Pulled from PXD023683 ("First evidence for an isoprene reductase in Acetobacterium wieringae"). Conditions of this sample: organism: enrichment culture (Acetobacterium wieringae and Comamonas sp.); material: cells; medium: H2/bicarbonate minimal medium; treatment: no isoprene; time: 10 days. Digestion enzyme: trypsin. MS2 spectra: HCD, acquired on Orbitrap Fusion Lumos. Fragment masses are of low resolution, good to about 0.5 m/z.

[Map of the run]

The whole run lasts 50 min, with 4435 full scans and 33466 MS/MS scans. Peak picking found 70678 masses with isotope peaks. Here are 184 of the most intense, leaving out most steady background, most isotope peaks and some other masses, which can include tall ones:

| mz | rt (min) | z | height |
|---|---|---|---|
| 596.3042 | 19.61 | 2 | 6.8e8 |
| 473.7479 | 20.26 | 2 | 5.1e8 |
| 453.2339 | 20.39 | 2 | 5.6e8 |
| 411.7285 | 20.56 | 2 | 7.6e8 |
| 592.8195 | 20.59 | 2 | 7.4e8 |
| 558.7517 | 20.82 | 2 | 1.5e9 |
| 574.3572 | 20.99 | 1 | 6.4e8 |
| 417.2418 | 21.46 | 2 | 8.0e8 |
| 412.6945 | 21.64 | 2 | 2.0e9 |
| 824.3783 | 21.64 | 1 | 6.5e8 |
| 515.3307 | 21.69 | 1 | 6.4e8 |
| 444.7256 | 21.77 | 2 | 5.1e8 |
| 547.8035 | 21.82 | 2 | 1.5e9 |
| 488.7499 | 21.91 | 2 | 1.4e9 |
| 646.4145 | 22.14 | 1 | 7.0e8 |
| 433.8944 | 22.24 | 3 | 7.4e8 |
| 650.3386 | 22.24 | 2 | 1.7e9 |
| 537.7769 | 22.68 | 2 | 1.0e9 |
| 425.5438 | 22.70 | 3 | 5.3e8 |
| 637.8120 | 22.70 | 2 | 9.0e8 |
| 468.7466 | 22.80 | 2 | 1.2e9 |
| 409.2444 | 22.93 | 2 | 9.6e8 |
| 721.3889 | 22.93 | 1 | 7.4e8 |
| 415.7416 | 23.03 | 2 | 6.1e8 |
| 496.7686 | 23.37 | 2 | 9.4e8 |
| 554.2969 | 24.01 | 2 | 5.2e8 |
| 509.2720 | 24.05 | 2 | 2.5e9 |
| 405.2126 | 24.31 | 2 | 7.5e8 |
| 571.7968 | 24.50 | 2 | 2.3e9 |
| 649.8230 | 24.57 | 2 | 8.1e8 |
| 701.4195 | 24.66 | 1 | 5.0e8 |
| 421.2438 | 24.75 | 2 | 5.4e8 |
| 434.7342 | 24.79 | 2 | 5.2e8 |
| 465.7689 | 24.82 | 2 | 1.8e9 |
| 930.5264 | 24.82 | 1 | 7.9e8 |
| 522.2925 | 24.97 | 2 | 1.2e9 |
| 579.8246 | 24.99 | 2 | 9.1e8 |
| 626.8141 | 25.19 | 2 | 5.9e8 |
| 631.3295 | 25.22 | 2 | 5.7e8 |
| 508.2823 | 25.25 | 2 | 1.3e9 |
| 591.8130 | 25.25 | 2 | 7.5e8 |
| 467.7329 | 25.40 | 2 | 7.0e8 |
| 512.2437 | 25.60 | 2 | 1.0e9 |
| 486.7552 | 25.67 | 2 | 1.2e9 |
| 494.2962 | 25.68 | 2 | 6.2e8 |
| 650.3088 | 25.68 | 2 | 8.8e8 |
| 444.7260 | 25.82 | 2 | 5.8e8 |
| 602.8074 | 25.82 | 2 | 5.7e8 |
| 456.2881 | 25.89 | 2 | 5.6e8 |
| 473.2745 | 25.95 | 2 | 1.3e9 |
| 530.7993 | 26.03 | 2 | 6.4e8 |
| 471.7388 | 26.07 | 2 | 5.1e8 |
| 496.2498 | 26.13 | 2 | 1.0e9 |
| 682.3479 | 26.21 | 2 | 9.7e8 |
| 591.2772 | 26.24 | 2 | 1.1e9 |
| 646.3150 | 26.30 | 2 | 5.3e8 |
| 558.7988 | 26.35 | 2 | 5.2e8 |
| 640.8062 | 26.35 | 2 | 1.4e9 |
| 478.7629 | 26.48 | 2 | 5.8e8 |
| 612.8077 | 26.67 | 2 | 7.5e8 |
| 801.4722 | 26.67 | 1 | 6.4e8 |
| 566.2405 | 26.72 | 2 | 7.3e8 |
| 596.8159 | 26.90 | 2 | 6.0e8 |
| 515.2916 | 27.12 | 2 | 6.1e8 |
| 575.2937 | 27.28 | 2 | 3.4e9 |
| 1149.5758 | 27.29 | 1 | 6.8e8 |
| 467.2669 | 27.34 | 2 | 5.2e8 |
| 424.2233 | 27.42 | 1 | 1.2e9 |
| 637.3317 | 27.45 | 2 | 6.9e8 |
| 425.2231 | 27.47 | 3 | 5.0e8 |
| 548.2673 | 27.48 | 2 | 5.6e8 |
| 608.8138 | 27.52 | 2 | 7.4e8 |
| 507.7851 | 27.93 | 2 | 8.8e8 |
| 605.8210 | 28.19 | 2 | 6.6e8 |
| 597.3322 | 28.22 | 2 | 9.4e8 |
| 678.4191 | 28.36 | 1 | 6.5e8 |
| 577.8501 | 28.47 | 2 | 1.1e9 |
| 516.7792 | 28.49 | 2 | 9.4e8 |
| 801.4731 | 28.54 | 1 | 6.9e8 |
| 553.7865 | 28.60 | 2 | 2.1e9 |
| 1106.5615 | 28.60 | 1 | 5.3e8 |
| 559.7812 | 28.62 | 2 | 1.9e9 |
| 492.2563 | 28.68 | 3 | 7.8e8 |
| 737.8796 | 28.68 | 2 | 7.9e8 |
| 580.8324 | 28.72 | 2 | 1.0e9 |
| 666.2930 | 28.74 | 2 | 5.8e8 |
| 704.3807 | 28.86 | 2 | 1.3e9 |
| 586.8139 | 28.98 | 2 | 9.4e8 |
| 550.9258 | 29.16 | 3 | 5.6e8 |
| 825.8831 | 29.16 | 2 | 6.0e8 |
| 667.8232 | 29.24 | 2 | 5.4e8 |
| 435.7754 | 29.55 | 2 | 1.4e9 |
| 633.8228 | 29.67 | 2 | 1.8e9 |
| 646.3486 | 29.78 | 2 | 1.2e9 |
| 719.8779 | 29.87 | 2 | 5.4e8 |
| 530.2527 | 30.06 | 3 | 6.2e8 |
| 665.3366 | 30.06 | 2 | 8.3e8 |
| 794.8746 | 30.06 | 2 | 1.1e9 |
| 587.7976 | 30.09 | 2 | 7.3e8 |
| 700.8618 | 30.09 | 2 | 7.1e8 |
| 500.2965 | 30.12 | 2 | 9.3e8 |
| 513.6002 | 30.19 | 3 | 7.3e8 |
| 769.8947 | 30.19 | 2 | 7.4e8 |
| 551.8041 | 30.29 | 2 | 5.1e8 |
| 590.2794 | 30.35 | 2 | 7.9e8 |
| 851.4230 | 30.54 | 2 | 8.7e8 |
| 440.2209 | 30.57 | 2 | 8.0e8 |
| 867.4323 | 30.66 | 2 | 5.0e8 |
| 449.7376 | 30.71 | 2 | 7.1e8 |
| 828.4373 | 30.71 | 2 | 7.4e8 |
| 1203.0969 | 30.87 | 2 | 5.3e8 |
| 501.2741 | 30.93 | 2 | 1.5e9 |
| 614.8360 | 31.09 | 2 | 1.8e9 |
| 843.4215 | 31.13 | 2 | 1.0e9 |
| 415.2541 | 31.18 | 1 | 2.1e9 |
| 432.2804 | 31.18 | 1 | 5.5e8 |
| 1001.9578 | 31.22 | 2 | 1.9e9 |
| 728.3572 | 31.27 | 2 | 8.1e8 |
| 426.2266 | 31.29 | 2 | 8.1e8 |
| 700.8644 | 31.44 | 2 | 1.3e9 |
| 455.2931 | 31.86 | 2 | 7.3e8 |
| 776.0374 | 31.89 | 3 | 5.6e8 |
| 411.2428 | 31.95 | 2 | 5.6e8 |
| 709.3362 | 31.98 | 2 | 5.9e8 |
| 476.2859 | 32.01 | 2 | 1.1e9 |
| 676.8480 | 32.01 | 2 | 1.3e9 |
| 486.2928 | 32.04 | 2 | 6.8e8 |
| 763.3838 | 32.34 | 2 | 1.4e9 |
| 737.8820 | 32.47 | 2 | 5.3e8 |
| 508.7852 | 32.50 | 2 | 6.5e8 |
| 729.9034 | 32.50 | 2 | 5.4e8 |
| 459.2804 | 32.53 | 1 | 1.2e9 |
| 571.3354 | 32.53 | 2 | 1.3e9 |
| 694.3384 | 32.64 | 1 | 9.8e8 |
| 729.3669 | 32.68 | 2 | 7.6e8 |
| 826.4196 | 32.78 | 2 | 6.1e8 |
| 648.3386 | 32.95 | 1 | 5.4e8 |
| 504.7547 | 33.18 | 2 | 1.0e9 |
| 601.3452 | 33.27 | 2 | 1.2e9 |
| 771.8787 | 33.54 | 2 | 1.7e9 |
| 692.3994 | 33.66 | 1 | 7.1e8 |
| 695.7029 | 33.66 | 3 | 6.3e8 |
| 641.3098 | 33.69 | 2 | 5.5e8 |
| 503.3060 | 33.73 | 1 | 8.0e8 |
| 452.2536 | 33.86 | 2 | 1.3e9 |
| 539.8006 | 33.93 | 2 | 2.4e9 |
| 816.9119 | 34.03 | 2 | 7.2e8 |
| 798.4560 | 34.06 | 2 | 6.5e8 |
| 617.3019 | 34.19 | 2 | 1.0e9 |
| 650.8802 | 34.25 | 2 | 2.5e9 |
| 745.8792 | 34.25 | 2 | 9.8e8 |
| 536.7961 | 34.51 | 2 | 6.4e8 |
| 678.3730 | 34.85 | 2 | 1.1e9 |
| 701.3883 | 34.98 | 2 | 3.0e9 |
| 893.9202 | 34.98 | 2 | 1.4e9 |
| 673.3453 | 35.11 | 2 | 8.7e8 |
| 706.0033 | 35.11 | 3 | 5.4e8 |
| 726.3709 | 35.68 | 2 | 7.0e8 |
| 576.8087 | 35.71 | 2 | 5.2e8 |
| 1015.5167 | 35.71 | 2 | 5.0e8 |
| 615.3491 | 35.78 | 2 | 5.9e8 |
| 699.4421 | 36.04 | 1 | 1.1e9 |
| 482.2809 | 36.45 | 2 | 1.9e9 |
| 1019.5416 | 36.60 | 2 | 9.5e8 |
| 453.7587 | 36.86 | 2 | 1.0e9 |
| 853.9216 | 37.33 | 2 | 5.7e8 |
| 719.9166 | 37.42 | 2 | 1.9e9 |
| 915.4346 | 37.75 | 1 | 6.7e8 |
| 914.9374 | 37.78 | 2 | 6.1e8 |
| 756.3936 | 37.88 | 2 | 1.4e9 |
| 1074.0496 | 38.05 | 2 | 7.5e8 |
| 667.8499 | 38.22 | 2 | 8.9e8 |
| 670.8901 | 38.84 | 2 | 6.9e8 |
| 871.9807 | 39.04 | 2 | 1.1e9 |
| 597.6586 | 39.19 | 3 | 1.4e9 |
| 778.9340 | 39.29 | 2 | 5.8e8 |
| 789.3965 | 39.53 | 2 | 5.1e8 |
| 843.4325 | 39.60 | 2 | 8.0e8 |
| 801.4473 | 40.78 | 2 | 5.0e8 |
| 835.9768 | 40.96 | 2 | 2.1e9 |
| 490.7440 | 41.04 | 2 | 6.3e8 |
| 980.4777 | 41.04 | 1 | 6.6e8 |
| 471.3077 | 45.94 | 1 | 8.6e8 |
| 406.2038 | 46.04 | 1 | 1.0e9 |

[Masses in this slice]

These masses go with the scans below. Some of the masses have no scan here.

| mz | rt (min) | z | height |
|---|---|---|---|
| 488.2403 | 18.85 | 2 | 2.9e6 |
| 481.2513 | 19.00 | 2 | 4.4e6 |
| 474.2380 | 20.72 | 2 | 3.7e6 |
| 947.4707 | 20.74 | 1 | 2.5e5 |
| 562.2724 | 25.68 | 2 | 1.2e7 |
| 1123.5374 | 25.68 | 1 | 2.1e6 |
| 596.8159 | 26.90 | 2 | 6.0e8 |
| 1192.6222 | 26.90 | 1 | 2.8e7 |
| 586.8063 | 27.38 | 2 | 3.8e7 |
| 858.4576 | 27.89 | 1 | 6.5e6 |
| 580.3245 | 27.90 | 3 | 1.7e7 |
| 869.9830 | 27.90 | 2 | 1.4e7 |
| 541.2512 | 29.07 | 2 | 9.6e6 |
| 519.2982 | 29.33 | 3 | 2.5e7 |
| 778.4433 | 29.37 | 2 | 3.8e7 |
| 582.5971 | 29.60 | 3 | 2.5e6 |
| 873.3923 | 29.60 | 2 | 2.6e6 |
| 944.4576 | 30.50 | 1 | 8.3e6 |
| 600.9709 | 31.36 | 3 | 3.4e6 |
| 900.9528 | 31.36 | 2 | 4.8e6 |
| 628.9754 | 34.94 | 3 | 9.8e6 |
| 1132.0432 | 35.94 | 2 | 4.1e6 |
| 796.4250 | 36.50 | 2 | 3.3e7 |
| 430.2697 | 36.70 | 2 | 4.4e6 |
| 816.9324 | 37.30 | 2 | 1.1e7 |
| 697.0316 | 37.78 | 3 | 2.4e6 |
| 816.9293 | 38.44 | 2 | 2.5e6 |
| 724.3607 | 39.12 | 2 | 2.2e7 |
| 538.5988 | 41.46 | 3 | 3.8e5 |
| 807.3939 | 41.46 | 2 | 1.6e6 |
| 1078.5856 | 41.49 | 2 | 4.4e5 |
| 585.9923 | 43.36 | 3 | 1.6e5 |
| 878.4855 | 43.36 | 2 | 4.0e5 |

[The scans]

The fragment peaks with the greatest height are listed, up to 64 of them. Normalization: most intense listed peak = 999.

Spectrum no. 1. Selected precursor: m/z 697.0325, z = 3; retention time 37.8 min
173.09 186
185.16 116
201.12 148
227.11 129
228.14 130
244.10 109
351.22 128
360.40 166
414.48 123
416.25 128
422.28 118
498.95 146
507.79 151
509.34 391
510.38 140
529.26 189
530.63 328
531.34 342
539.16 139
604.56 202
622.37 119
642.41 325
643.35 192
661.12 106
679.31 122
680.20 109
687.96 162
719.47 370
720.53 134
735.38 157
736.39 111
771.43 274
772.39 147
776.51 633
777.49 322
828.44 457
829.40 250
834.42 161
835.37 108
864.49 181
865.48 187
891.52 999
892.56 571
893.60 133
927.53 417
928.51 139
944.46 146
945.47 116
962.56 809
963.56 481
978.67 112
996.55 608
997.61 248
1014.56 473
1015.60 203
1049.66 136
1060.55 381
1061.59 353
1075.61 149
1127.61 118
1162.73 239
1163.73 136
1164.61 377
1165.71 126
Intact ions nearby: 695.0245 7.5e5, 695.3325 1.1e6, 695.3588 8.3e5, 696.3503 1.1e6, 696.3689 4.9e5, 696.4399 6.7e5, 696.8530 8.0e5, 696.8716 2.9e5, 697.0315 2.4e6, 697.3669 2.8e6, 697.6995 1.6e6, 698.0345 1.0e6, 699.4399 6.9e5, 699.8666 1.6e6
What it could be:
1) KN[+0.9840]GDLIEGVSLADGPISAGFK, near certain
What each peak is: 351.22 y3 | 422.28 y4 | 509.34 y5 | 622.37 y6 | 719.47 y7 | 360.40 y7 2+ | 776.51 y8 | 891.52 y9 | 962.56 y10 | 1075.61 y11 | 1162.73 y12 | 244.10 b2 | 416.25 b4 | 529.26 b5 | 642.41 b6 | 771.43 b7 | 828.44 b8 | 927.53 b9 | 1014.56 b10 | 507.79 b10 2+ | 1127.61 b11 | 834.42 b17 2+ | 996.55 b10-H2O | 498.95 b10-H2O 2+ | 510.38 y5 13C | 720.53 y7 13C | 772.39 b7 13C | 777.49 y8 13C | 829.40 b8 13C | 892.56 y9 13C | 928.51 b9 13C | 963.56 y10 13C | 997.61 b10-H2O 13C | 1015.60 b10 13C | 1163.73 y12 13C

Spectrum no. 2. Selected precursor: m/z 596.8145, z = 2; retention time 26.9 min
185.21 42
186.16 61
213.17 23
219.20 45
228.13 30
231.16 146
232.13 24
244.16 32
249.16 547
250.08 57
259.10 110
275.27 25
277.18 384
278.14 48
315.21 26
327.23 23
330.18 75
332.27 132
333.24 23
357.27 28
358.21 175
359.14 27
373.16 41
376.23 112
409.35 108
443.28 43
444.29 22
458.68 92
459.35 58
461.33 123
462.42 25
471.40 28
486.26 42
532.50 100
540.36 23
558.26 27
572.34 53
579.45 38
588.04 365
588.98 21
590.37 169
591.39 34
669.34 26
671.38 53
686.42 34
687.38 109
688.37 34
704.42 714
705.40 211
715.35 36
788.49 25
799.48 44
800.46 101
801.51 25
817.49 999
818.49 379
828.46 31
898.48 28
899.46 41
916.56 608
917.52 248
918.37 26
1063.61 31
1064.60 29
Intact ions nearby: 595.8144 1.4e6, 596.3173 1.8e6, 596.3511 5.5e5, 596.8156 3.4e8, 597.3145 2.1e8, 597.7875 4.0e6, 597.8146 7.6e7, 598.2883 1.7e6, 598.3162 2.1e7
What it could be:
1) EFVLNEEGKK, near certain
What each peak is: 275.27 y2 | 332.27 y3 | 461.33 y4 | 590.37 y5 | 704.42 y6 | 817.49 y7 | 409.35 y7 2+ | 916.56 y8 | 458.68 y8 2+ | 1063.61 y9 | 532.50 y9 2+ | 277.18 b2 | 376.23 b3 | 315.21 y3-NH3 | 443.28 y4-H2O | 572.34 y5-H2O | 686.42 y6-H2O | 687.38 y6-NH3 | 799.48 y7-H2O | 800.46 y7-NH3 | 898.48 y8-H2O | 899.46 y8-NH3 | 259.10 b2-H2O | 358.21 b3-H2O | 471.40 b4-H2O | 715.35 b6-NH3 | 249.16 a2 | 588.04 p-H2O 2+ | 359.14 b3-H2O 13C | 462.42 y4 13C | 591.39 y5 13C | 688.37 y6-NH3 13C | 705.40 y6 13C | 801.51 y7-NH3 13C | 818.49 y7 13C | 917.52 y8 13C

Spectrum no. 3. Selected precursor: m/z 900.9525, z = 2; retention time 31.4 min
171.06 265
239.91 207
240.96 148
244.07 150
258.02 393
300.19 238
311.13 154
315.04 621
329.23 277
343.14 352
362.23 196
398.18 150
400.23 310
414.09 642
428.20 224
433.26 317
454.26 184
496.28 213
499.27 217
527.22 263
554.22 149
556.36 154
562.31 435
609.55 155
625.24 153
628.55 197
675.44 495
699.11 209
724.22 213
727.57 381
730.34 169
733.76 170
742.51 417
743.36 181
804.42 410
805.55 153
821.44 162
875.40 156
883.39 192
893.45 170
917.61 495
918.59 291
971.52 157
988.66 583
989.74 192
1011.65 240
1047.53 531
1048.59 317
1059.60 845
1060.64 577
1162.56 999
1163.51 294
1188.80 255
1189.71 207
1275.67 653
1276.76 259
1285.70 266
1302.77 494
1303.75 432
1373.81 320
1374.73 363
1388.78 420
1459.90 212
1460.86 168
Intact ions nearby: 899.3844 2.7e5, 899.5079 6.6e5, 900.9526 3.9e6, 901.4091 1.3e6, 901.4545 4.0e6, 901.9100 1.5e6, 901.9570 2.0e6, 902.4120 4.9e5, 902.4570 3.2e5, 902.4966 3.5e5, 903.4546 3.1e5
What it could be:
1) VAEQANEAALEIEANTK, near certain
What each peak is: 362.23 y3 | 433.26 y4 | 562.31 y5 | 675.44 y6 | 804.42 y7 | 917.61 y8 | 988.66 y9 | 1059.60 y10 | 1188.80 y11 | 1302.77 y12 | 1373.81 y13 | 171.06 b2 | 300.19 b3 | 428.20 b4 | 499.27 b5 | 742.51 b7 | 971.52 y9-NH3 | 1285.70 y12-NH3 | 743.36 b7 13C | 805.55 y7 13C | 918.59 y8 13C | 989.74 y9 13C | 1060.64 y10 13C | 1189.71 y11 13C | 1303.75 y12 13C

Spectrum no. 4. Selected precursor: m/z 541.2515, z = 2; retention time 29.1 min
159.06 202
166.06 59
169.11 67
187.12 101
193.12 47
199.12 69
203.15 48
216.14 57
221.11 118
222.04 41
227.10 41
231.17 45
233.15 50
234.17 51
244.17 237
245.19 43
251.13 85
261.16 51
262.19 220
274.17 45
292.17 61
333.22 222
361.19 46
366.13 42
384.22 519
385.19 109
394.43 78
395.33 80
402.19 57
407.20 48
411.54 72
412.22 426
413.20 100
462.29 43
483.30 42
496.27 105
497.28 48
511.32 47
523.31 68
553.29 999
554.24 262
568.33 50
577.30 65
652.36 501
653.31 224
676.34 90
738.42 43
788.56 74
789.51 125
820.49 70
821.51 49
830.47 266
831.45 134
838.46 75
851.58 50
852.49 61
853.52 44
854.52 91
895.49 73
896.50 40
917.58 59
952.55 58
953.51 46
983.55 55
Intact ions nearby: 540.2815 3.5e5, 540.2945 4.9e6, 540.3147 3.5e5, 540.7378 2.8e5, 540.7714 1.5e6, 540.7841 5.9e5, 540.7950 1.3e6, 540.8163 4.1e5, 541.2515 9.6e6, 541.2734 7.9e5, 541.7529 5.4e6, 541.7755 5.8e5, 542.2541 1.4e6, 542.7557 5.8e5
What it could be:
1) EGGWVGYADK, near certain
What each peak is: 262.19 y2 | 333.22 y3 | 496.27 y4 | 553.29 y5 | 652.36 y6 | 838.46 y7 | 895.49 y8 | 952.55 y9 | 187.12 b2 | 244.17 b3 | 169.11 b2-H2O | 412.22 b4-H2O | 511.32 b5-H2O | 568.33 b6-H2O | 216.14 a3 | 402.19 a4 | 413.20 b4-H2O 13C | 554.24 y5 13C | 653.31 y6 13C | 896.50 y8 13C

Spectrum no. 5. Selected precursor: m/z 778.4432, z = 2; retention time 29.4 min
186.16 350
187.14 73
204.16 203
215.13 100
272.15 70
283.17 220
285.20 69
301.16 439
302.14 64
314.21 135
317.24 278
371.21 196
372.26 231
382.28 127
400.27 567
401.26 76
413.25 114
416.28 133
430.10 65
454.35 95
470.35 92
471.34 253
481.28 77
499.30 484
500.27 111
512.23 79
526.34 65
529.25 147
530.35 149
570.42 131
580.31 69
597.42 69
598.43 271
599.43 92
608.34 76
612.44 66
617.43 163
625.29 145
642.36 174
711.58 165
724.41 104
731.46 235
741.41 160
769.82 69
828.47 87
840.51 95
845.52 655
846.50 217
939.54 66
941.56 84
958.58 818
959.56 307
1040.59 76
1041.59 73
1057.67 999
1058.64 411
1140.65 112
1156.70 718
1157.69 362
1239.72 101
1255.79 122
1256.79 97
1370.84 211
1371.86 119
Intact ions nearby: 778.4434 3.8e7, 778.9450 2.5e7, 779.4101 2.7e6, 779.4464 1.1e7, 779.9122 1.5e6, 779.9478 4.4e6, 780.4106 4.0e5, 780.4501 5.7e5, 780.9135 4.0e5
What it could be:
1) GKDVVVINNSNVLGK, near certain
What each peak is: 204.16 y2 | 317.24 y3 | 416.28 y4 | 530.35 y5 | 617.43 y6 | 731.46 y7 | 845.52 y8 | 958.58 y9 | 1057.67 y10 | 1156.70 y11 | 1255.79 y12 | 1370.84 y13 | 186.16 b2 | 301.16 b3 | 400.27 b4 | 499.30 b5 | 598.43 b6 | 711.58 b7 | 413.25 b8 2+ | 939.54 b9 | 470.35 b9 2+ | 1140.65 b11 | 1239.72 b12 | 512.23 y5-H2O | 828.47 y8-NH3 | 941.56 y9-NH3 | 1040.59 y10-NH3 | 283.17 b3-H2O | 382.28 b4-H2O | 481.28 b5-H2O | 580.31 b6-H2O | 372.26 a4 | 471.34 a5 | 570.42 a6 | 401.26 b4 13C | 500.27 b5 13C | 846.50 y8 13C | 959.56 y9 13C | 1058.64 y10 13C | 1157.69 y11 13C | 1256.79 y12 13C | 1371.86 y13 13C

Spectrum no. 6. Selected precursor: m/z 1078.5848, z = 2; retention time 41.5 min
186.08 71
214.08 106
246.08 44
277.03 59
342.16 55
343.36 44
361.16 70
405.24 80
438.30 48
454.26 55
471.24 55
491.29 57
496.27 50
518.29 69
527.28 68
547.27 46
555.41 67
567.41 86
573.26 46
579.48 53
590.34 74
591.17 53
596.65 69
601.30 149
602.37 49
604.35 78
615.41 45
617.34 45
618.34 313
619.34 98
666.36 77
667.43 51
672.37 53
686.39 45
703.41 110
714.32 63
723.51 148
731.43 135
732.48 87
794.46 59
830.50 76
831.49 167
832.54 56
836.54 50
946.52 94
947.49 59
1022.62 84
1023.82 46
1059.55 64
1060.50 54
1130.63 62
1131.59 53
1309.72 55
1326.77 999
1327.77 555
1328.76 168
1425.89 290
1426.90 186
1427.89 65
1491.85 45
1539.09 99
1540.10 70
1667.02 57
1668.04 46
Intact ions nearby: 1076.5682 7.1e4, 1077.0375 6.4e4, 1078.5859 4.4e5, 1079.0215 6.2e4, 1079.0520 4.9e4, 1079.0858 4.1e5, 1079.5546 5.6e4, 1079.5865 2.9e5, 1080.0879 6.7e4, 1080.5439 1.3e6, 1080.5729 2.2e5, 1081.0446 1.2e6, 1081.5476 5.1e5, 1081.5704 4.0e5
What it could be:
1) NVFEGAIVPVAIDGAVIAN[+0.9840]GTK, very likely
What each peak is: 491.29 y5 | 604.35 y6 | 703.41 y7 | 831.49 y9 | 946.52 y10 | 1059.55 y11 | 1130.63 y12 | 615.41 y13 2+ | 1326.77 y14 | 1425.89 y15 | 1539.09 y16 | 1667.02 y18 | 214.08 b2 | 361.16 b3 | 547.27 b5 | 618.34 b6 | 731.43 b7 | 830.50 b8 | 686.39 y7-NH3 | 1309.72 y14-NH3 | 601.30 b6-NH3 | 714.32 b7-NH3 | 186.08 a2 | 590.34 a6 | 602.37 b6-NH3 13C | 619.34 b6 13C | 832.54 y9 13C | 947.49 y10 13C | 1060.50 y11 13C | 1131.59 y12 13C | 1327.77 y14 13C | 1426.90 y15 13C | 1540.10 y16 13C | 1668.04 y18 13C

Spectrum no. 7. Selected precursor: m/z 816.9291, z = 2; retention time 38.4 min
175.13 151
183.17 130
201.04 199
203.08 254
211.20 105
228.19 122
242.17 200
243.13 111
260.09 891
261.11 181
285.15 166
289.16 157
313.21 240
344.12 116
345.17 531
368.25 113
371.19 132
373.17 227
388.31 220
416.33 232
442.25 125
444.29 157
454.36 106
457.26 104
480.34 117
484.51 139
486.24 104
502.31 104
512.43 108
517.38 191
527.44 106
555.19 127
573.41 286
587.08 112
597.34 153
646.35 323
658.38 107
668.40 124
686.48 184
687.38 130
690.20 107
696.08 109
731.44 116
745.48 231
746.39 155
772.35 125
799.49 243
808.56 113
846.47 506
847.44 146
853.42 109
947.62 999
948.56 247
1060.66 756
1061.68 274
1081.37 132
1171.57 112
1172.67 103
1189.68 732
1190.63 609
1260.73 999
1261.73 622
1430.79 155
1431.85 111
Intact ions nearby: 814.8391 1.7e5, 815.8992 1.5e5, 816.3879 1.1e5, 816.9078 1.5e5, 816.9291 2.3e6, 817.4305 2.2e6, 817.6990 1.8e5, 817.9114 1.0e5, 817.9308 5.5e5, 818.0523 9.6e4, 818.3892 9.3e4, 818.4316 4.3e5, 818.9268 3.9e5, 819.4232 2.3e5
What it could be:
1) MAGLAELTTVEEVAAK, near certain
What each peak is: 289.16 y3 | 388.31 y4 | 517.38 y5 | 646.35 y6 | 745.48 y7 | 846.47 y8 | 947.62 y9 | 1060.66 y10 | 1189.68 y11 | 1260.73 y12 | 1430.79 y14 | 203.08 b2 | 260.09 b3 | 373.17 b4 | 444.29 b5 | 573.41 b6 | 686.48 b7 | 242.17 b3-H2O | 668.40 b7-H2O | 175.13 a2 | 345.17 a4 | 416.33 a5 | 658.38 a7 | 847.44 y8 13C | 948.56 y9 13C | 1061.68 y10 13C | 1190.63 y11 13C | 1261.73 y12 13C | 1431.85 y14 13C

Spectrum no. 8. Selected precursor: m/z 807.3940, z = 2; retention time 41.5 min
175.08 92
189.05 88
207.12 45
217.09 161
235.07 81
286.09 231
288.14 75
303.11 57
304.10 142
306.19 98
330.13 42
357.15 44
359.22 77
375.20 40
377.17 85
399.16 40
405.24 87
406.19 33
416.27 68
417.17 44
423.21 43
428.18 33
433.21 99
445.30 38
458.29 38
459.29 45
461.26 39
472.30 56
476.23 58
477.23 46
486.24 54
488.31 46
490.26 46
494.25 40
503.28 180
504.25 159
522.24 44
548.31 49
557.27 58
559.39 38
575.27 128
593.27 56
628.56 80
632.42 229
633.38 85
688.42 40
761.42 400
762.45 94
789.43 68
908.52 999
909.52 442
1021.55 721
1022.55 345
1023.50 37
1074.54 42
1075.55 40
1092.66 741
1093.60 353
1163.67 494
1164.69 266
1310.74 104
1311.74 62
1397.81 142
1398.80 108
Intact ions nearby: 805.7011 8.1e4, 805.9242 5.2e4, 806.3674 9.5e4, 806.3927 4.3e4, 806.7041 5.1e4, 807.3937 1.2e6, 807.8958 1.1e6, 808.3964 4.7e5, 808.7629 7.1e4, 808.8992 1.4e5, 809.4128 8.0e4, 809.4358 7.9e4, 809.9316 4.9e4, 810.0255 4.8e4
What it could be:
1) SESFAALFEESLQR, near certain
What each peak is: 175.08 y1 | 303.11 y2 | 416.27 y3 | 503.28 y4 | 632.42 y5 | 761.42 y6 | 908.52 y7 | 1021.55 y8 | 1092.66 y9 | 1163.67 y10 | 1310.74 y11 | 1397.81 y12 | 217.09 b2 | 304.10 b3 | 522.24 b5 | 593.27 b6 | 486.24 y4-NH3 | 1074.54 y9-H2O | 286.09 b3-H2O | 433.21 b4-H2O | 575.27 b6-H2O | 688.42 b7-H2O | 189.05 a2 | 423.21 a4 | 494.25 a5 | 633.38 y5 13C | 762.45 y6 13C | 909.52 y7 13C | 1022.55 y8 13C | 1093.60 y9 13C | 1164.69 y10 13C | 1398.80 y12 13C

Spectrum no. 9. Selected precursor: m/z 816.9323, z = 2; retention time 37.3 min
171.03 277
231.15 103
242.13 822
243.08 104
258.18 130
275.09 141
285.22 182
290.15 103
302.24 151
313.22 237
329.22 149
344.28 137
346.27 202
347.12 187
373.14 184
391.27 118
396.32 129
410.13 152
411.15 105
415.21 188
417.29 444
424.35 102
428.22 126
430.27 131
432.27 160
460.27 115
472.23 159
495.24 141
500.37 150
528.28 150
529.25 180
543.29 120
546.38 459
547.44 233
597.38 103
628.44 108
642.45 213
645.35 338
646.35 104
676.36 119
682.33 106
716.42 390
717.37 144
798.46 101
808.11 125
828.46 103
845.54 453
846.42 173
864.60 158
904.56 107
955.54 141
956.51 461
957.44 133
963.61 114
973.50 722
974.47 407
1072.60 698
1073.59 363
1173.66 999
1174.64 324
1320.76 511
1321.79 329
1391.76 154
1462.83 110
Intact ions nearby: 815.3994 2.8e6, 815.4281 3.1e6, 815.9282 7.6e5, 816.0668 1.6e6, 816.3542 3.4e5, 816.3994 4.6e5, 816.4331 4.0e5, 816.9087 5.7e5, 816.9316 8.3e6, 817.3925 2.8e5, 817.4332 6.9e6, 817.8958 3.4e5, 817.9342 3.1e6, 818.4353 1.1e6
What it could be:
1) GIAAFTVQEAVEAAQK, near certain
What each peak is: 275.09 y2 | 346.27 y3 | 417.29 y4 | 546.38 y5 | 645.35 y6 | 716.42 y7 | 845.54 y8 | 973.50 y9 | 1072.60 y10 | 1173.66 y11 | 1320.76 y12 | 1391.76 y13 | 1462.83 y14 | 171.03 b2 | 242.13 b3 | 313.22 b4 | 460.27 b5 | 258.18 y2-NH3 | 329.22 y3-NH3 | 528.28 y5-H2O | 529.25 y5-NH3 | 628.44 y6-NH3 | 828.46 y8-NH3 | 955.54 y9-H2O | 956.51 y9-NH3 | 543.29 b6-H2O | 642.45 b7-H2O | 285.22 a4 | 432.27 a5 | 808.11 p-H2O 2+ | 646.35 y6 13C | 717.37 y7 13C | 846.42 y8 13C | 957.44 y9-NH3 13C | 974.47 y9 13C | 1073.59 y10 13C | 1174.64 y11 13C | 1321.79 y12 13C

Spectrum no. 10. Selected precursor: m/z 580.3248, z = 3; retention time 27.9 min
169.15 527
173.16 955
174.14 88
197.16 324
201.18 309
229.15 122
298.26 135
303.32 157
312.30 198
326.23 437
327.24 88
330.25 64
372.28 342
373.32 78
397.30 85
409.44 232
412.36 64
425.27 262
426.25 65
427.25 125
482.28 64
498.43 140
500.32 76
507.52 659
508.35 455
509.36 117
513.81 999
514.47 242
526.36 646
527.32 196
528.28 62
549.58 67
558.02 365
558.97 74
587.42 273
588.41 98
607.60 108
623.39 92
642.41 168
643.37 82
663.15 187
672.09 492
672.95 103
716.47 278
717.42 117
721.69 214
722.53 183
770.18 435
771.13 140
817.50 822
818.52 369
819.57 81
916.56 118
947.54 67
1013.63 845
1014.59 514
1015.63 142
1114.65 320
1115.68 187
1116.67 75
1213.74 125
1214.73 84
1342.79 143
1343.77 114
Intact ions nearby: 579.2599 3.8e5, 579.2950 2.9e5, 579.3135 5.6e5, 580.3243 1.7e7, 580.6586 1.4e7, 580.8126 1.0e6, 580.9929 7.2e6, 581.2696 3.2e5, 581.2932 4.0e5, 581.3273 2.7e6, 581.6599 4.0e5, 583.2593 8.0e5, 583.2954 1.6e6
What it could be:
1) TVPVEVTPVTESKPQK, near certain
What each peak is: 372.28 y3 | 500.32 y4 | 587.42 y5 | 716.47 y6 | 817.50 y7 | 409.44 y7 2+ | 916.56 y8 | 1013.63 y9 | 507.52 y9 2+ | 1114.65 y10 | 558.02 y10 2+ | 1213.74 y11 | 607.60 y11 2+ | 1342.79 y12 | 672.09 y12 2+ | 721.69 y13 2+ | 770.18 y14 2+ | 513.81 y14 3+ | 201.18 b2 | 298.26 b3 | 397.30 b4 | 526.36 b5 | 412.36 b8 2+ | 482.28 y4-H2O | 663.15 y12-H2O 2+ | 173.16 a2 | 498.43 y9-H2O 2+ or a5 | 373.32 y3 13C | 527.32 b5 13C | 588.41 y5 13C | 717.42 y6 13C | 818.52 y7 13C | 1014.59 y9 13C | 1115.68 y10 13C | 1214.73 y11 13C | 1343.77 y12 13C

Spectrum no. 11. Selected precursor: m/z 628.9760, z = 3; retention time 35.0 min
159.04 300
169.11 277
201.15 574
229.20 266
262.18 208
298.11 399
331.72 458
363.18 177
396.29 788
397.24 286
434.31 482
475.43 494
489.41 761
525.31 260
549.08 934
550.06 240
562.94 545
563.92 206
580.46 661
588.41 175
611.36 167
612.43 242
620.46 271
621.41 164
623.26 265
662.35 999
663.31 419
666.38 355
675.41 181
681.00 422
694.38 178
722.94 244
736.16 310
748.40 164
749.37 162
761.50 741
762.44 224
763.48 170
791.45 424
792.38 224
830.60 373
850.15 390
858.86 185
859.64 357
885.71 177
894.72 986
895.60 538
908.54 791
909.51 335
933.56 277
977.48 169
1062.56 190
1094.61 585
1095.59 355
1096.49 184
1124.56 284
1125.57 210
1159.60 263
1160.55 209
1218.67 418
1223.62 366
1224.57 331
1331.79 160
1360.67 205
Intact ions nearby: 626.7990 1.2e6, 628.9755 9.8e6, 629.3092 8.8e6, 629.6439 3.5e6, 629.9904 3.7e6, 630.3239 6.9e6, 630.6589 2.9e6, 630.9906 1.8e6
What it could be:
1) PAEVQHEWFVIDATDK, near certain
What each peak is: 262.18 y2 | 363.18 y3 | 434.31 y4 | 549.08 y5 | 761.50 y7 | 908.54 y8 | 1094.61 y9 | 1360.67 y11 | 681.00 y11 2+ | 858.86 y14 2+ | 894.72 y15 2+ | 169.11 b2 | 298.11 b3 | 525.31 b5 | 791.45 b7 | 396.29 b7 2+ | 977.48 b8 | 489.41 b8 2+ | 1124.56 b9 | 562.94 b9 2+ | 331.72 b6 2+ or y6 2+ | 612.43 b10 2+ or y10 2+ | 662.35 y6 or b6 | 1223.62 y10 or b10 | 623.26 p-H2O 3+ | 159.04 imm(W) | 550.06 y5 13C | 762.44 y7 13C | 792.38 b7 13C | 909.51 y8 13C | 1095.59 y9 13C | 1125.57 b9 13C

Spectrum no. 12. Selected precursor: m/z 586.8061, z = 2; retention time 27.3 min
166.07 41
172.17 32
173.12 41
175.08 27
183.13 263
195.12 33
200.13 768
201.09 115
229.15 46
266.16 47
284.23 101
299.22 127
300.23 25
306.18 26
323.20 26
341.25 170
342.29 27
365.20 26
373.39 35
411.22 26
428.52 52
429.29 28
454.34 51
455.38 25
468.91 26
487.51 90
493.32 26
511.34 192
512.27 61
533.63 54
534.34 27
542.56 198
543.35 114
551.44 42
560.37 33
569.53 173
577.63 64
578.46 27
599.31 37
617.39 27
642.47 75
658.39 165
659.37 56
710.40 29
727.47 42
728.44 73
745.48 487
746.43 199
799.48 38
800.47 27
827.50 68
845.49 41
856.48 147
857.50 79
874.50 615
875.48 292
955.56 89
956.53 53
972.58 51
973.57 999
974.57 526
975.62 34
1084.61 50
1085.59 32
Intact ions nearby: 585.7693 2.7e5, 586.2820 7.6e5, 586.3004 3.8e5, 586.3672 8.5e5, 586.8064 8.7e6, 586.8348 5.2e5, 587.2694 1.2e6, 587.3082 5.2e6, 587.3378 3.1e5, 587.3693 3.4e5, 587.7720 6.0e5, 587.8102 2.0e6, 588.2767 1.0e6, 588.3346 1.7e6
What it could be:
1) AQVESFGLGHK, near certain
What each peak is: 284.23 y2 | 341.25 y3 | 454.34 y4 | 511.34 y5 | 658.39 y6 | 745.48 y7 | 373.39 y7 2+ | 874.50 y8 | 973.57 y9 | 487.51 y9 2+ | 551.44 y10 2+ | 200.13 b2 | 299.22 b3 | 266.16 y2-H2O | 323.20 y3-H2O | 493.32 y5-H2O | 727.47 y7-H2O | 728.44 y7-NH3 | 856.48 y8-H2O | 955.56 y9-H2O | 1084.61 y10-NH3 | 542.56 y10-H2O 2+ | 183.13 b2-NH3 | 411.22 b4-NH3 | 172.17 a2 | 512.27 y5 13C | 659.37 y6 13C | 746.43 y7 13C | 875.48 y8 13C | 974.57 y9 13C | 1085.59 y10-NH3 13C

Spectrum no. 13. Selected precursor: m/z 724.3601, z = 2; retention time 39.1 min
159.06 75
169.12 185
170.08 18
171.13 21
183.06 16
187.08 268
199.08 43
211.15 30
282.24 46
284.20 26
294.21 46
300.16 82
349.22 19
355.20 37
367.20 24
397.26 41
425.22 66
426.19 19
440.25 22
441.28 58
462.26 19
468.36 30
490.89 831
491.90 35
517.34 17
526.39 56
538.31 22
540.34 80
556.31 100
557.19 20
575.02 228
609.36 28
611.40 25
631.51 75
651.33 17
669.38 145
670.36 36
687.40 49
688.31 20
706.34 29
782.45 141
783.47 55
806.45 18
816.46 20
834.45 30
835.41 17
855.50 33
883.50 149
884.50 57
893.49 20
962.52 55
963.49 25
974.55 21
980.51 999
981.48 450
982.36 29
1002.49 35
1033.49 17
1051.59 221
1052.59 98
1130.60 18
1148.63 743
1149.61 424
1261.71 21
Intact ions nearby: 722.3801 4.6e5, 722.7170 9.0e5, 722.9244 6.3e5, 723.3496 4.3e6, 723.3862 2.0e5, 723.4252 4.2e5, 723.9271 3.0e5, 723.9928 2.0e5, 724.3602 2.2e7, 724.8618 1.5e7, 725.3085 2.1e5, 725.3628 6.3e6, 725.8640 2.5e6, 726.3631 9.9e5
What it could be:
1) GELPAPTIEDMFK, near certain
What each peak is: 294.21 y2 | 425.22 y3 | 540.34 y4 | 669.38 y5 | 782.45 y6 | 883.50 y7 | 980.51 y8 | 490.89 y8 2+ | 1051.59 y9 | 526.39 y9 2+ | 1148.63 y10 | 575.02 y10 2+ | 1261.71 y11 | 631.51 y11 2+ | 187.08 b2 | 300.16 b3 | 397.26 b4 | 468.36 b5 | 651.33 y5-H2O | 962.52 y8-H2O | 1130.60 y10-H2O | 169.12 b2-H2O | 282.24 b3-H2O | 159.06 a2 | 440.25 a5 | 426.19 y3 13C | 670.36 y5 13C | 783.47 y6 13C | 884.50 y7 13C | 981.48 y8 13C | 1052.59 y9 13C | 1149.61 y10 13C

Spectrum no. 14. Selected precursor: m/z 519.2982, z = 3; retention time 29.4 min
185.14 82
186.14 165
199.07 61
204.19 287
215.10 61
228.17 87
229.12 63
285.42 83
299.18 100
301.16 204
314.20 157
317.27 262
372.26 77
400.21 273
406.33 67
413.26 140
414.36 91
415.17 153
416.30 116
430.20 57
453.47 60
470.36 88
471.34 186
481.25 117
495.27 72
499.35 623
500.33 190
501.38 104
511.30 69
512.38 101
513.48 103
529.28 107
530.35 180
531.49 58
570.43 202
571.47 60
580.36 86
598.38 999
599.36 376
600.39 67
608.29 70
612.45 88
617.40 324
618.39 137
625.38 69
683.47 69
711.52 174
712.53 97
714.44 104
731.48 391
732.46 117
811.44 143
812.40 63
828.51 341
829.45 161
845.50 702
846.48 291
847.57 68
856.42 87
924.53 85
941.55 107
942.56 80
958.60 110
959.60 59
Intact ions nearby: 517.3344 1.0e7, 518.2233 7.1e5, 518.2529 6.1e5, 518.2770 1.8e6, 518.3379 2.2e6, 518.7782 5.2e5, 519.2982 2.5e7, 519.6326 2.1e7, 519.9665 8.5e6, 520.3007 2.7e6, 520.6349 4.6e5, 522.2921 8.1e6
Same neutral mass as scan 5, in a different charge state and at about the same time. Shared peaks include that scan's y2, y3, y4, y5, y6, y7, y8 and y9.
What it could be:
1) GKDVVVINNSNVLGK, near certain
What each peak is: 204.19 y2 | 317.27 y3 | 416.30 y4 | 530.35 y5 | 617.40 y6 | 731.48 y7 | 845.50 y8 | 958.60 y9 | 529.28 y10 2+ | 186.14 b2 | 301.16 b3 | 400.21 b4 | 499.35 b5 | 598.38 b6 | 711.52 b7 | 413.26 b8 2+ | 470.36 b9 2+ | 512.38 y5-H2O | 714.44 y7-NH3 | 828.51 y8-NH3 | 941.55 y9-NH3 | 580.36 b6-H2O | 372.26 a4 | 500.33 b5 13C | 531.49 y5 13C | 599.36 b6 13C | 618.39 y6 13C | 712.53 b7 13C | 732.46 y7 13C | 829.45 y8-NH3 13C | 846.48 y8 13C | 942.56 y9-NH3 13C | 959.60 y9 13C

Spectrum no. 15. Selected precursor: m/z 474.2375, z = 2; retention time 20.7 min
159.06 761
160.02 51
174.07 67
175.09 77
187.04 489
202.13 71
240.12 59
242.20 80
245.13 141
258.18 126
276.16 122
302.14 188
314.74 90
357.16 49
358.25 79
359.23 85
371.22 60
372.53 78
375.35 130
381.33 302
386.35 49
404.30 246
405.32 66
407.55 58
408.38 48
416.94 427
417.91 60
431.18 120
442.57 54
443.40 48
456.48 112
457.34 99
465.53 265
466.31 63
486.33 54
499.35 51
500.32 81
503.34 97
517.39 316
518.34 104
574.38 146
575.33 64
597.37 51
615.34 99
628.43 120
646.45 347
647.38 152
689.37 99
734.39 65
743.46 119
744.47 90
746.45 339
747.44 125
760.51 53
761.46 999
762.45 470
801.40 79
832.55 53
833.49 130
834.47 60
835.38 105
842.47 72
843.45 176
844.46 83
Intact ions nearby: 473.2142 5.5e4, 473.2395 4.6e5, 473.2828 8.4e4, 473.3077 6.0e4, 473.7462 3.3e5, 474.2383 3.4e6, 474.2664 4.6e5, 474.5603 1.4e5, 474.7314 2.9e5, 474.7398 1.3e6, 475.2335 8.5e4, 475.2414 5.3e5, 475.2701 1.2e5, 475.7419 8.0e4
What it could be:
1) DAN[+0.9840]ELKEK, near certain
What each peak is: 276.16 y2 | 404.30 y3 | 517.39 y4 | 646.45 y5 | 761.46 y6 | 381.33 y6 2+ | 832.55 y7 | 416.94 y7 2+ | 187.04 b2 | 302.14 b3 | 431.18 b4 | 801.40 b7 | 258.18 y2-H2O | 386.35 y3-H2O | 499.35 y4-H2O | 500.32 y4-NH3 | 628.43 y5-H2O | 743.46 y6-H2O | 159.06 a2 | 465.53 p-H2O 2+ | 405.32 y3 13C | 518.34 y4 13C | 647.38 y5 13C | 762.45 y6 13C

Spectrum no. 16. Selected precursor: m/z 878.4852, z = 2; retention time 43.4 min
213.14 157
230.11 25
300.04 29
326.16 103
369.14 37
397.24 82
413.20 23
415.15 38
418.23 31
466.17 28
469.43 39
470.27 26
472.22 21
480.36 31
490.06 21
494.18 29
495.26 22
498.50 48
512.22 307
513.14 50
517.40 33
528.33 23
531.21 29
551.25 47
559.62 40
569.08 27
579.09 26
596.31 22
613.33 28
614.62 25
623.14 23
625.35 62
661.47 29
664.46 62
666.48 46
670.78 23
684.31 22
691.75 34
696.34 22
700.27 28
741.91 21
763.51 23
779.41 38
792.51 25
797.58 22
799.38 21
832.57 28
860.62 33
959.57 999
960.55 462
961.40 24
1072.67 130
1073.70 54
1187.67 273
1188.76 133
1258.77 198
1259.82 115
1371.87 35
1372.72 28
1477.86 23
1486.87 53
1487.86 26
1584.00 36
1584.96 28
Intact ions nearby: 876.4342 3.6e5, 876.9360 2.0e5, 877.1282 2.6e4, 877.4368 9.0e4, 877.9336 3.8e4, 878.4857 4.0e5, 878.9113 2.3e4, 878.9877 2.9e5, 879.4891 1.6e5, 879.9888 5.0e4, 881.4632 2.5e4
What it could be:
1) ATPDLADIPVVFVTAAR, near certain
What each peak is: 418.23 y4 | 517.40 y5 | 664.46 y6 | 763.51 y7 | 959.57 y9 | 1072.67 y10 | 1187.67 y11 | 1258.77 y12 | 1371.87 y13 | 1486.87 y14 | 1584.00 y15 | 792.51 y15 2+ | 684.31 b7 | 797.58 b8 | 551.25 b6-H2O | 666.48 b7-H2O | 779.41 b8-H2O | 960.55 y9 13C | 1073.70 y10 13C | 1188.76 y11 13C | 1259.82 y12 13C | 1372.72 y13 13C | 1487.86 y14 13C | 1584.96 y15 13C

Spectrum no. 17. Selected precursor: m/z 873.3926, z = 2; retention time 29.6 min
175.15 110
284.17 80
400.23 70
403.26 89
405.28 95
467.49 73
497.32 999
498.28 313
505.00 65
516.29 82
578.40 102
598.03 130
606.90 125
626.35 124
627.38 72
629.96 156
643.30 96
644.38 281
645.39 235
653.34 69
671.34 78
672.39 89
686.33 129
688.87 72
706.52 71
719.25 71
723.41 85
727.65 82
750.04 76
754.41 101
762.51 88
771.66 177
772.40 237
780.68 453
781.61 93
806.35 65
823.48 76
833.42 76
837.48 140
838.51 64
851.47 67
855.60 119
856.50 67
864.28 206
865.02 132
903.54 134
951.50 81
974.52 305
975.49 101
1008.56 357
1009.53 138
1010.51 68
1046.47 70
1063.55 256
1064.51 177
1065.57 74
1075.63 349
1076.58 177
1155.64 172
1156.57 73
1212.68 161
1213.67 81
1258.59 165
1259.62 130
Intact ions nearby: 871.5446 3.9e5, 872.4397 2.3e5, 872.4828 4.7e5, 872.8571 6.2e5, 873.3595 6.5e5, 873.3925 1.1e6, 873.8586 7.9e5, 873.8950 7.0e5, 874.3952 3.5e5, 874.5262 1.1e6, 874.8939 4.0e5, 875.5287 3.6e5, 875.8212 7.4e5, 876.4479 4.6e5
What it could be:
1) TGDEMHTAMQAGPMIR, near certain
What each peak is: 175.15 y1 | 644.38 y6 | 903.54 y8 | 974.52 y9 | 1075.63 y10 | 1212.68 y11 | 672.39 y12 2+ | 403.26 b4 | 671.34 b6 | 626.35 y6-H2O | 598.03 y11-H2O 2+ | 653.34 b6-H2O | 754.41 b7-H2O | 643.30 a6 | 516.29 b5-H2O or y4 | 772.40 b7 or y7 | 864.28 p-H2O 2+ | 975.49 y9 13C | 1076.58 y10 13C | 1213.67 y11 13C

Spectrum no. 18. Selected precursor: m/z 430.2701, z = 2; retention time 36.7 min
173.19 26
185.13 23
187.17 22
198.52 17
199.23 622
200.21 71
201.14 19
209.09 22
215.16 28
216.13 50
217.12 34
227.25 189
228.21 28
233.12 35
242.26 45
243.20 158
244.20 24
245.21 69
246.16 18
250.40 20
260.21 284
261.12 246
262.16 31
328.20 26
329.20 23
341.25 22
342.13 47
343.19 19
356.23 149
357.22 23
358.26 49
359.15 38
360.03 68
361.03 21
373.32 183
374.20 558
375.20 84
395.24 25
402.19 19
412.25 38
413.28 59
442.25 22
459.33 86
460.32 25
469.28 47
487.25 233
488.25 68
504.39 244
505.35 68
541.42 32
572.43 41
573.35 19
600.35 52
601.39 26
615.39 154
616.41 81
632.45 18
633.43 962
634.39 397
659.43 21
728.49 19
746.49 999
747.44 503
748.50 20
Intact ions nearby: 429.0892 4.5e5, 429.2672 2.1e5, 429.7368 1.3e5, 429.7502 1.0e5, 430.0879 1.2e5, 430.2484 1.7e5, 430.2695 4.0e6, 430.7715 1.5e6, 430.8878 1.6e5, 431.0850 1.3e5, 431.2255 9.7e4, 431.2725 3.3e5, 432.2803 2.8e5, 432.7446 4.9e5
What it could be:
1) ILEMLLK, near certain
What each peak is: 260.21 y2 | 373.32 y3 | 504.39 y4 | 633.43 y5 | 746.49 y6 | 374.20 y6 2+ | 227.25 b2 | 356.23 b3 | 487.25 b4 | 600.35 b5 | 242.26 y2-H2O | 243.20 y2-NH3 | 615.39 y5-H2O | 728.49 y6-H2O | 469.28 b4-H2O | 199.23 a2 | 328.20 a3 | 459.33 a4 | 572.43 a5 | 357.22 b3 13C | 488.25 b4 13C | 505.35 y4 13C | 601.39 b5 13C | 634.39 y5 13C | 747.44 y6 13C

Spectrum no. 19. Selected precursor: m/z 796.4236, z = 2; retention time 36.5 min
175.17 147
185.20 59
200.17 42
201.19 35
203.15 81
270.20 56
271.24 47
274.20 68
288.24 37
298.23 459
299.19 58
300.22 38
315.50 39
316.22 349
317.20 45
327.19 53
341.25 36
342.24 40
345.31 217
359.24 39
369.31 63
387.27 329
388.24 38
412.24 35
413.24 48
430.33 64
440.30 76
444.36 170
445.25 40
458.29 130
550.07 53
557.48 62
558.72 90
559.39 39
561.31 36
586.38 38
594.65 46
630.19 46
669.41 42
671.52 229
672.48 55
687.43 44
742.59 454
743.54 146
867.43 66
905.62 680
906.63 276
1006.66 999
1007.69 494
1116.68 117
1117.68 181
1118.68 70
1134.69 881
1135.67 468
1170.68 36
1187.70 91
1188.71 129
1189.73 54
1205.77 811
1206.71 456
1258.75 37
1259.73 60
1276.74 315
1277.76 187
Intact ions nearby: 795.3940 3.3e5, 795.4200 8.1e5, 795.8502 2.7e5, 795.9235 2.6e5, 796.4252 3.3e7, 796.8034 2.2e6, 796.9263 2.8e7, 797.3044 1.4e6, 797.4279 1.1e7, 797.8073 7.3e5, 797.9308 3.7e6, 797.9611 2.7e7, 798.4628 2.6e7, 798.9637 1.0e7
What it could be:
1) DSLAAQTYANIVAVR, near certain
What each peak is: 274.20 y2 | 345.31 y3 | 444.36 y4 | 557.48 y5 | 671.52 y6 | 742.59 y7 | 905.62 y8 | 1006.66 y9 | 1134.69 y10 | 1205.77 y11 | 1276.74 y12 | 203.15 b2 | 316.22 b3 | 387.27 b4 | 458.29 b5 | 586.38 b6 | 687.43 b7 | 327.19 y3-H2O | 1116.68 y10-H2O | 1117.68 y10-NH3 | 1187.70 y11-H2O | 1188.71 y11-NH3 | 1258.75 y12-H2O | 1259.73 y12-NH3 | 185.20 b2-H2O | 298.23 b3-H2O | 369.31 b4-H2O | 440.30 b5-H2O | 669.41 b7-H2O | 288.24 a3 | 359.24 a4 | 430.33 a5 | 175.17 y1 or a2 | 388.24 b4 13C | 445.25 y4 13C | 672.48 y6 13C | 743.54 y7 13C | 906.63 y8 13C | 1007.69 y9 13C | 1118.68 y10-NH3 13C | 1135.67 y10 13C | 1189.73 y11-NH3 13C | 1206.71 y11 13C | 1277.76 y12 13C

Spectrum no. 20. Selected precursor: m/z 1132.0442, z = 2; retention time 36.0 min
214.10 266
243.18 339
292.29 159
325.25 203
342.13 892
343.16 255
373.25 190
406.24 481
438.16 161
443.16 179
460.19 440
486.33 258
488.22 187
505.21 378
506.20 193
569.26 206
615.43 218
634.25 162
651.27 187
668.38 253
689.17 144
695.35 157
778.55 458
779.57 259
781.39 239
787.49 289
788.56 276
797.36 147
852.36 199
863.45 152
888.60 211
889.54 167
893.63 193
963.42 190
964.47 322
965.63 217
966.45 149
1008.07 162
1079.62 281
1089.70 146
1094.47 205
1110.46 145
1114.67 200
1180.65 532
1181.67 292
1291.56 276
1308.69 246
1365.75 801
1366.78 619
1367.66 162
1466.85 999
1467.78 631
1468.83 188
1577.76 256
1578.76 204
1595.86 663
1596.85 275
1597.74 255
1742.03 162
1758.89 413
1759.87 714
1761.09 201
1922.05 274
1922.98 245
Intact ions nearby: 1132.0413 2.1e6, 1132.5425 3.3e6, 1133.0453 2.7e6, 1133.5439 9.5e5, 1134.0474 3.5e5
What it could be:
1) VNQYYETGQTDADYELLIK, near certain
What each peak is: 373.25 y3 | 486.33 y4 | 615.43 y5 | 778.55 y6 | 893.63 y7 | 964.47 y8 | 1079.62 y9 | 1180.65 y10 | 1308.69 y11 | 1365.75 y12 | 1466.85 y13 | 1595.86 y14 | 1758.89 y15 | 1922.05 y16 | 214.10 b2 | 342.13 b3 | 505.21 b4 | 668.38 b5 | 797.36 b6 | 243.18 y2-NH3 | 1577.76 y14-H2O | 325.25 b3-NH3 | 488.22 b4-NH3 | 651.27 b5-NH3 | 1759.87 b15-H2O | 779.57 y6 13C | 965.63 y8 13C | 1181.67 y10 13C | 1366.78 y12 13C | 1467.78 y13 13C | 1578.76 y14-H2O 13C | 1596.85 y14 13C | 1922.98 y16 13C

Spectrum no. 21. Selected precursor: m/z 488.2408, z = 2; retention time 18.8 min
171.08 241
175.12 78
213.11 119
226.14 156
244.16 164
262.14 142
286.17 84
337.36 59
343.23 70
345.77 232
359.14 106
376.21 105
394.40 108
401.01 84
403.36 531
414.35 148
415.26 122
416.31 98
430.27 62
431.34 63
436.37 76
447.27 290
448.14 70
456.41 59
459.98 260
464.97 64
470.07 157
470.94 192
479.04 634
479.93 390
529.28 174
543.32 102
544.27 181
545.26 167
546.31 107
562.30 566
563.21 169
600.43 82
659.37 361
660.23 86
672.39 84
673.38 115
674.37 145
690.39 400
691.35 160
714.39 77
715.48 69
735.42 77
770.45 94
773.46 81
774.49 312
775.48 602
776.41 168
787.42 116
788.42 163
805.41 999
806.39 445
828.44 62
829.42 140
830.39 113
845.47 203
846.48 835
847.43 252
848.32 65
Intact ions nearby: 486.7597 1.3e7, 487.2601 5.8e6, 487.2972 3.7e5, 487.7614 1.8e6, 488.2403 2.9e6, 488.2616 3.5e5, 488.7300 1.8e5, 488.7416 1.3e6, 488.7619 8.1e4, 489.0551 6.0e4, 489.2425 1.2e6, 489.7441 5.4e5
What it could be:
1) GLDKDANDK, near certain
What each peak is: 262.14 y2 | 376.21 y3 | 447.27 y4 | 562.30 y5 | 690.39 y6 | 345.77 y6 2+ | 805.41 y7 | 403.36 y7 2+ | 459.98 y8 2+ | 171.08 b2 | 286.17 b3 | 414.35 b4 | 529.28 b5 | 600.43 b6 | 714.39 b7 | 829.42 b8 | 244.16 y2-H2O | 430.27 y4-NH3 | 544.27 y5-H2O | 672.39 y6-H2O | 673.38 y6-NH3 | 787.42 y7-H2O | 788.42 y7-NH3 | 479.04 p-H2O 2+ | 448.14 y4 13C | 563.21 y5 13C | 691.35 y6 13C | 806.39 y7 13C

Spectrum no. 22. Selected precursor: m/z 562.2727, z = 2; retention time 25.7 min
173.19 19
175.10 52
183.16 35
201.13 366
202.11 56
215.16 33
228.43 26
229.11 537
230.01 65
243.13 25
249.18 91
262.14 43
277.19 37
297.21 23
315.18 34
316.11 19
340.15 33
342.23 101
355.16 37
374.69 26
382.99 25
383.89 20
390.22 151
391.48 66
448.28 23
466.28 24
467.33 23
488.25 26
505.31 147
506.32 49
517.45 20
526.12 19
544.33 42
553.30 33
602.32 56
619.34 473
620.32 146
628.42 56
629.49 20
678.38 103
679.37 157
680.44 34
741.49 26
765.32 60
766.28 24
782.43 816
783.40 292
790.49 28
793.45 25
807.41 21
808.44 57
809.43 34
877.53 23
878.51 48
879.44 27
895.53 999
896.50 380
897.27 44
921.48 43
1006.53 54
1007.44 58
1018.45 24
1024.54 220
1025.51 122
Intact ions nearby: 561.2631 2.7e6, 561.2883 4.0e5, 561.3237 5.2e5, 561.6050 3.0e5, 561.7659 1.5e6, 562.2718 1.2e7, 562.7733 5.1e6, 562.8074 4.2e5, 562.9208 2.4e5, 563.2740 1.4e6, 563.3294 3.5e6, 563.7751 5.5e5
What it could be:
1) VELYNDQSR, near certain
What each peak is: 175.10 y1 | 262.14 y2 | 390.22 y3 | 619.34 y5 | 782.43 y6 | 895.53 y7 | 448.28 y7 2+ | 1024.54 y8 | 229.11 b2 | 342.23 b3 | 765.32 y6-NH3 | 877.53 y7-H2O | 878.51 y7-NH3 | 1006.53 y8-H2O | 1007.44 y8-NH3 | 201.13 a2 | 921.48 a8 | 505.31 y4 or b4 | 553.30 p-H2O 2+ | 620.32 y5 13C | 766.28 y6-NH3 13C | 783.40 y6 13C | 879.44 y7-NH3 13C | 896.50 y7 13C | 1025.51 y8 13C

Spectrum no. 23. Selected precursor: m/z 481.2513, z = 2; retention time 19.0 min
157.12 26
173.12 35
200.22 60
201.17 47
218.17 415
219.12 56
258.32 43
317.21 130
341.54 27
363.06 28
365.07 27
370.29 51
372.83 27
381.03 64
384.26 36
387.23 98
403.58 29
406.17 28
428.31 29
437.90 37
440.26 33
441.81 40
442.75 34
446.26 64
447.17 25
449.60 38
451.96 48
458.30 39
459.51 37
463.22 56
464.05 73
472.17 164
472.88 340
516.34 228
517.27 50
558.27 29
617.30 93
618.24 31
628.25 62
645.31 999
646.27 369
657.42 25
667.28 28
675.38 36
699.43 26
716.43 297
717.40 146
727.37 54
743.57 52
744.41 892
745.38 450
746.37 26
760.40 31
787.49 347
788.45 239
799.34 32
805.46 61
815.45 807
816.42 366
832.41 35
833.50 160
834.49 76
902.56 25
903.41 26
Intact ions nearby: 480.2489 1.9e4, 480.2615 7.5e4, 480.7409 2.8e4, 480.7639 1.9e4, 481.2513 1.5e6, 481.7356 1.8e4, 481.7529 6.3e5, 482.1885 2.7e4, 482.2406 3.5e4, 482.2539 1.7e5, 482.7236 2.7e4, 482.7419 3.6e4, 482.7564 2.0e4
What it could be:
1) RTEEEVAK, near certain
What each peak is: 218.17 y2 | 317.21 y3 | 446.26 y4 | 805.46 y7 | 258.32 b2 | 387.23 b3 | 516.34 b4 | 645.31 b5 | 744.41 b6 | 815.45 b7 | 200.22 y2-H2O | 428.31 y4-H2O | 558.27 y5-NH3 | 370.29 b3-NH3 | 628.25 b5-NH3 | 727.37 b6-NH3 | 617.30 a5 | 716.43 a6 | 472.17 p-H2O 2+ | 447.17 y4 13C | 517.27 b4 13C | 646.27 b5 13C | 745.38 b6 13C | 816.42 b7 13C

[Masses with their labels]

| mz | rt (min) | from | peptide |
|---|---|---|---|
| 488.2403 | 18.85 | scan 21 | GLDKDANDK |
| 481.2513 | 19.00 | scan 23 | RTEEEVAK |
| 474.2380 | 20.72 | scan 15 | DAN[+0.9840]ELKEK |
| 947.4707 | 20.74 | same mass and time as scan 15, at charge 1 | DAN[+0.9840]ELKEK |
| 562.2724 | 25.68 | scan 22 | VELYNDQSR |
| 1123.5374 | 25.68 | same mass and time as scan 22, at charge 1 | VELYNDQSR |
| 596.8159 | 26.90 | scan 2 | EFVLNEEGKK |
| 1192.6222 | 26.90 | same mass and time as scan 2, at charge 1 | EFVLNEEGKK |
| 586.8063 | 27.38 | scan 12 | AQVESFGLGHK |
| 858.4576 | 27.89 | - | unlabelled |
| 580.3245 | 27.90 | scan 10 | TVPVEVTPVTESKPQK |
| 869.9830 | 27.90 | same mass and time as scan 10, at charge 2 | TVPVEVTPVTESKPQK |
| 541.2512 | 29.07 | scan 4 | EGGWVGYADK |
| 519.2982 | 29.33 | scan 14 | GKDVVVINNSNVLGK |
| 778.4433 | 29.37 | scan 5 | GKDVVVINNSNVLGK |
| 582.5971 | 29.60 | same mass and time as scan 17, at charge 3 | TGDEMHTAMQAGPMIR |
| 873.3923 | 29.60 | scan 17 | TGDEMHTAMQAGPMIR |
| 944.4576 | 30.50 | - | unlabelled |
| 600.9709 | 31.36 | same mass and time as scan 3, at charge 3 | VAEQANEAALEIEANTK |
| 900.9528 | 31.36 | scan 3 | VAEQANEAALEIEANTK |
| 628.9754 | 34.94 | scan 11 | PAEVQHEWFVIDATDK |
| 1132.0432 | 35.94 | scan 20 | VNQYYETGQTDADYELLIK |
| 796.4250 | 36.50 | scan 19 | DSLAAQTYANIVAVR |
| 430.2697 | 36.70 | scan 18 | ILEMLLK |
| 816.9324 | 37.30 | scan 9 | GIAAFTVQEAVEAAQK |
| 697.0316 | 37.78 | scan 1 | KN[+0.9840]GDLIEGVSLADGPISAGFK |
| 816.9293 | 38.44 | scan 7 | MAGLAELTTVEEVAAK |
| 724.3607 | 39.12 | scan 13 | GELPAPTIEDMFK |
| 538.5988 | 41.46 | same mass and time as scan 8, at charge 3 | SESFAALFEESLQR |
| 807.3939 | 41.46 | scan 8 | SESFAALFEESLQR |
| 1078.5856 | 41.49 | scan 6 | NVFEGAIVPVAIDGAVIAN[+0.9840]GTK |
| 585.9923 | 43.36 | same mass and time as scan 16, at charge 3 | ATPDLADIPVVFVTAAR |
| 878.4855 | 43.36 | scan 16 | ATPDLADIPVVFVTAAR |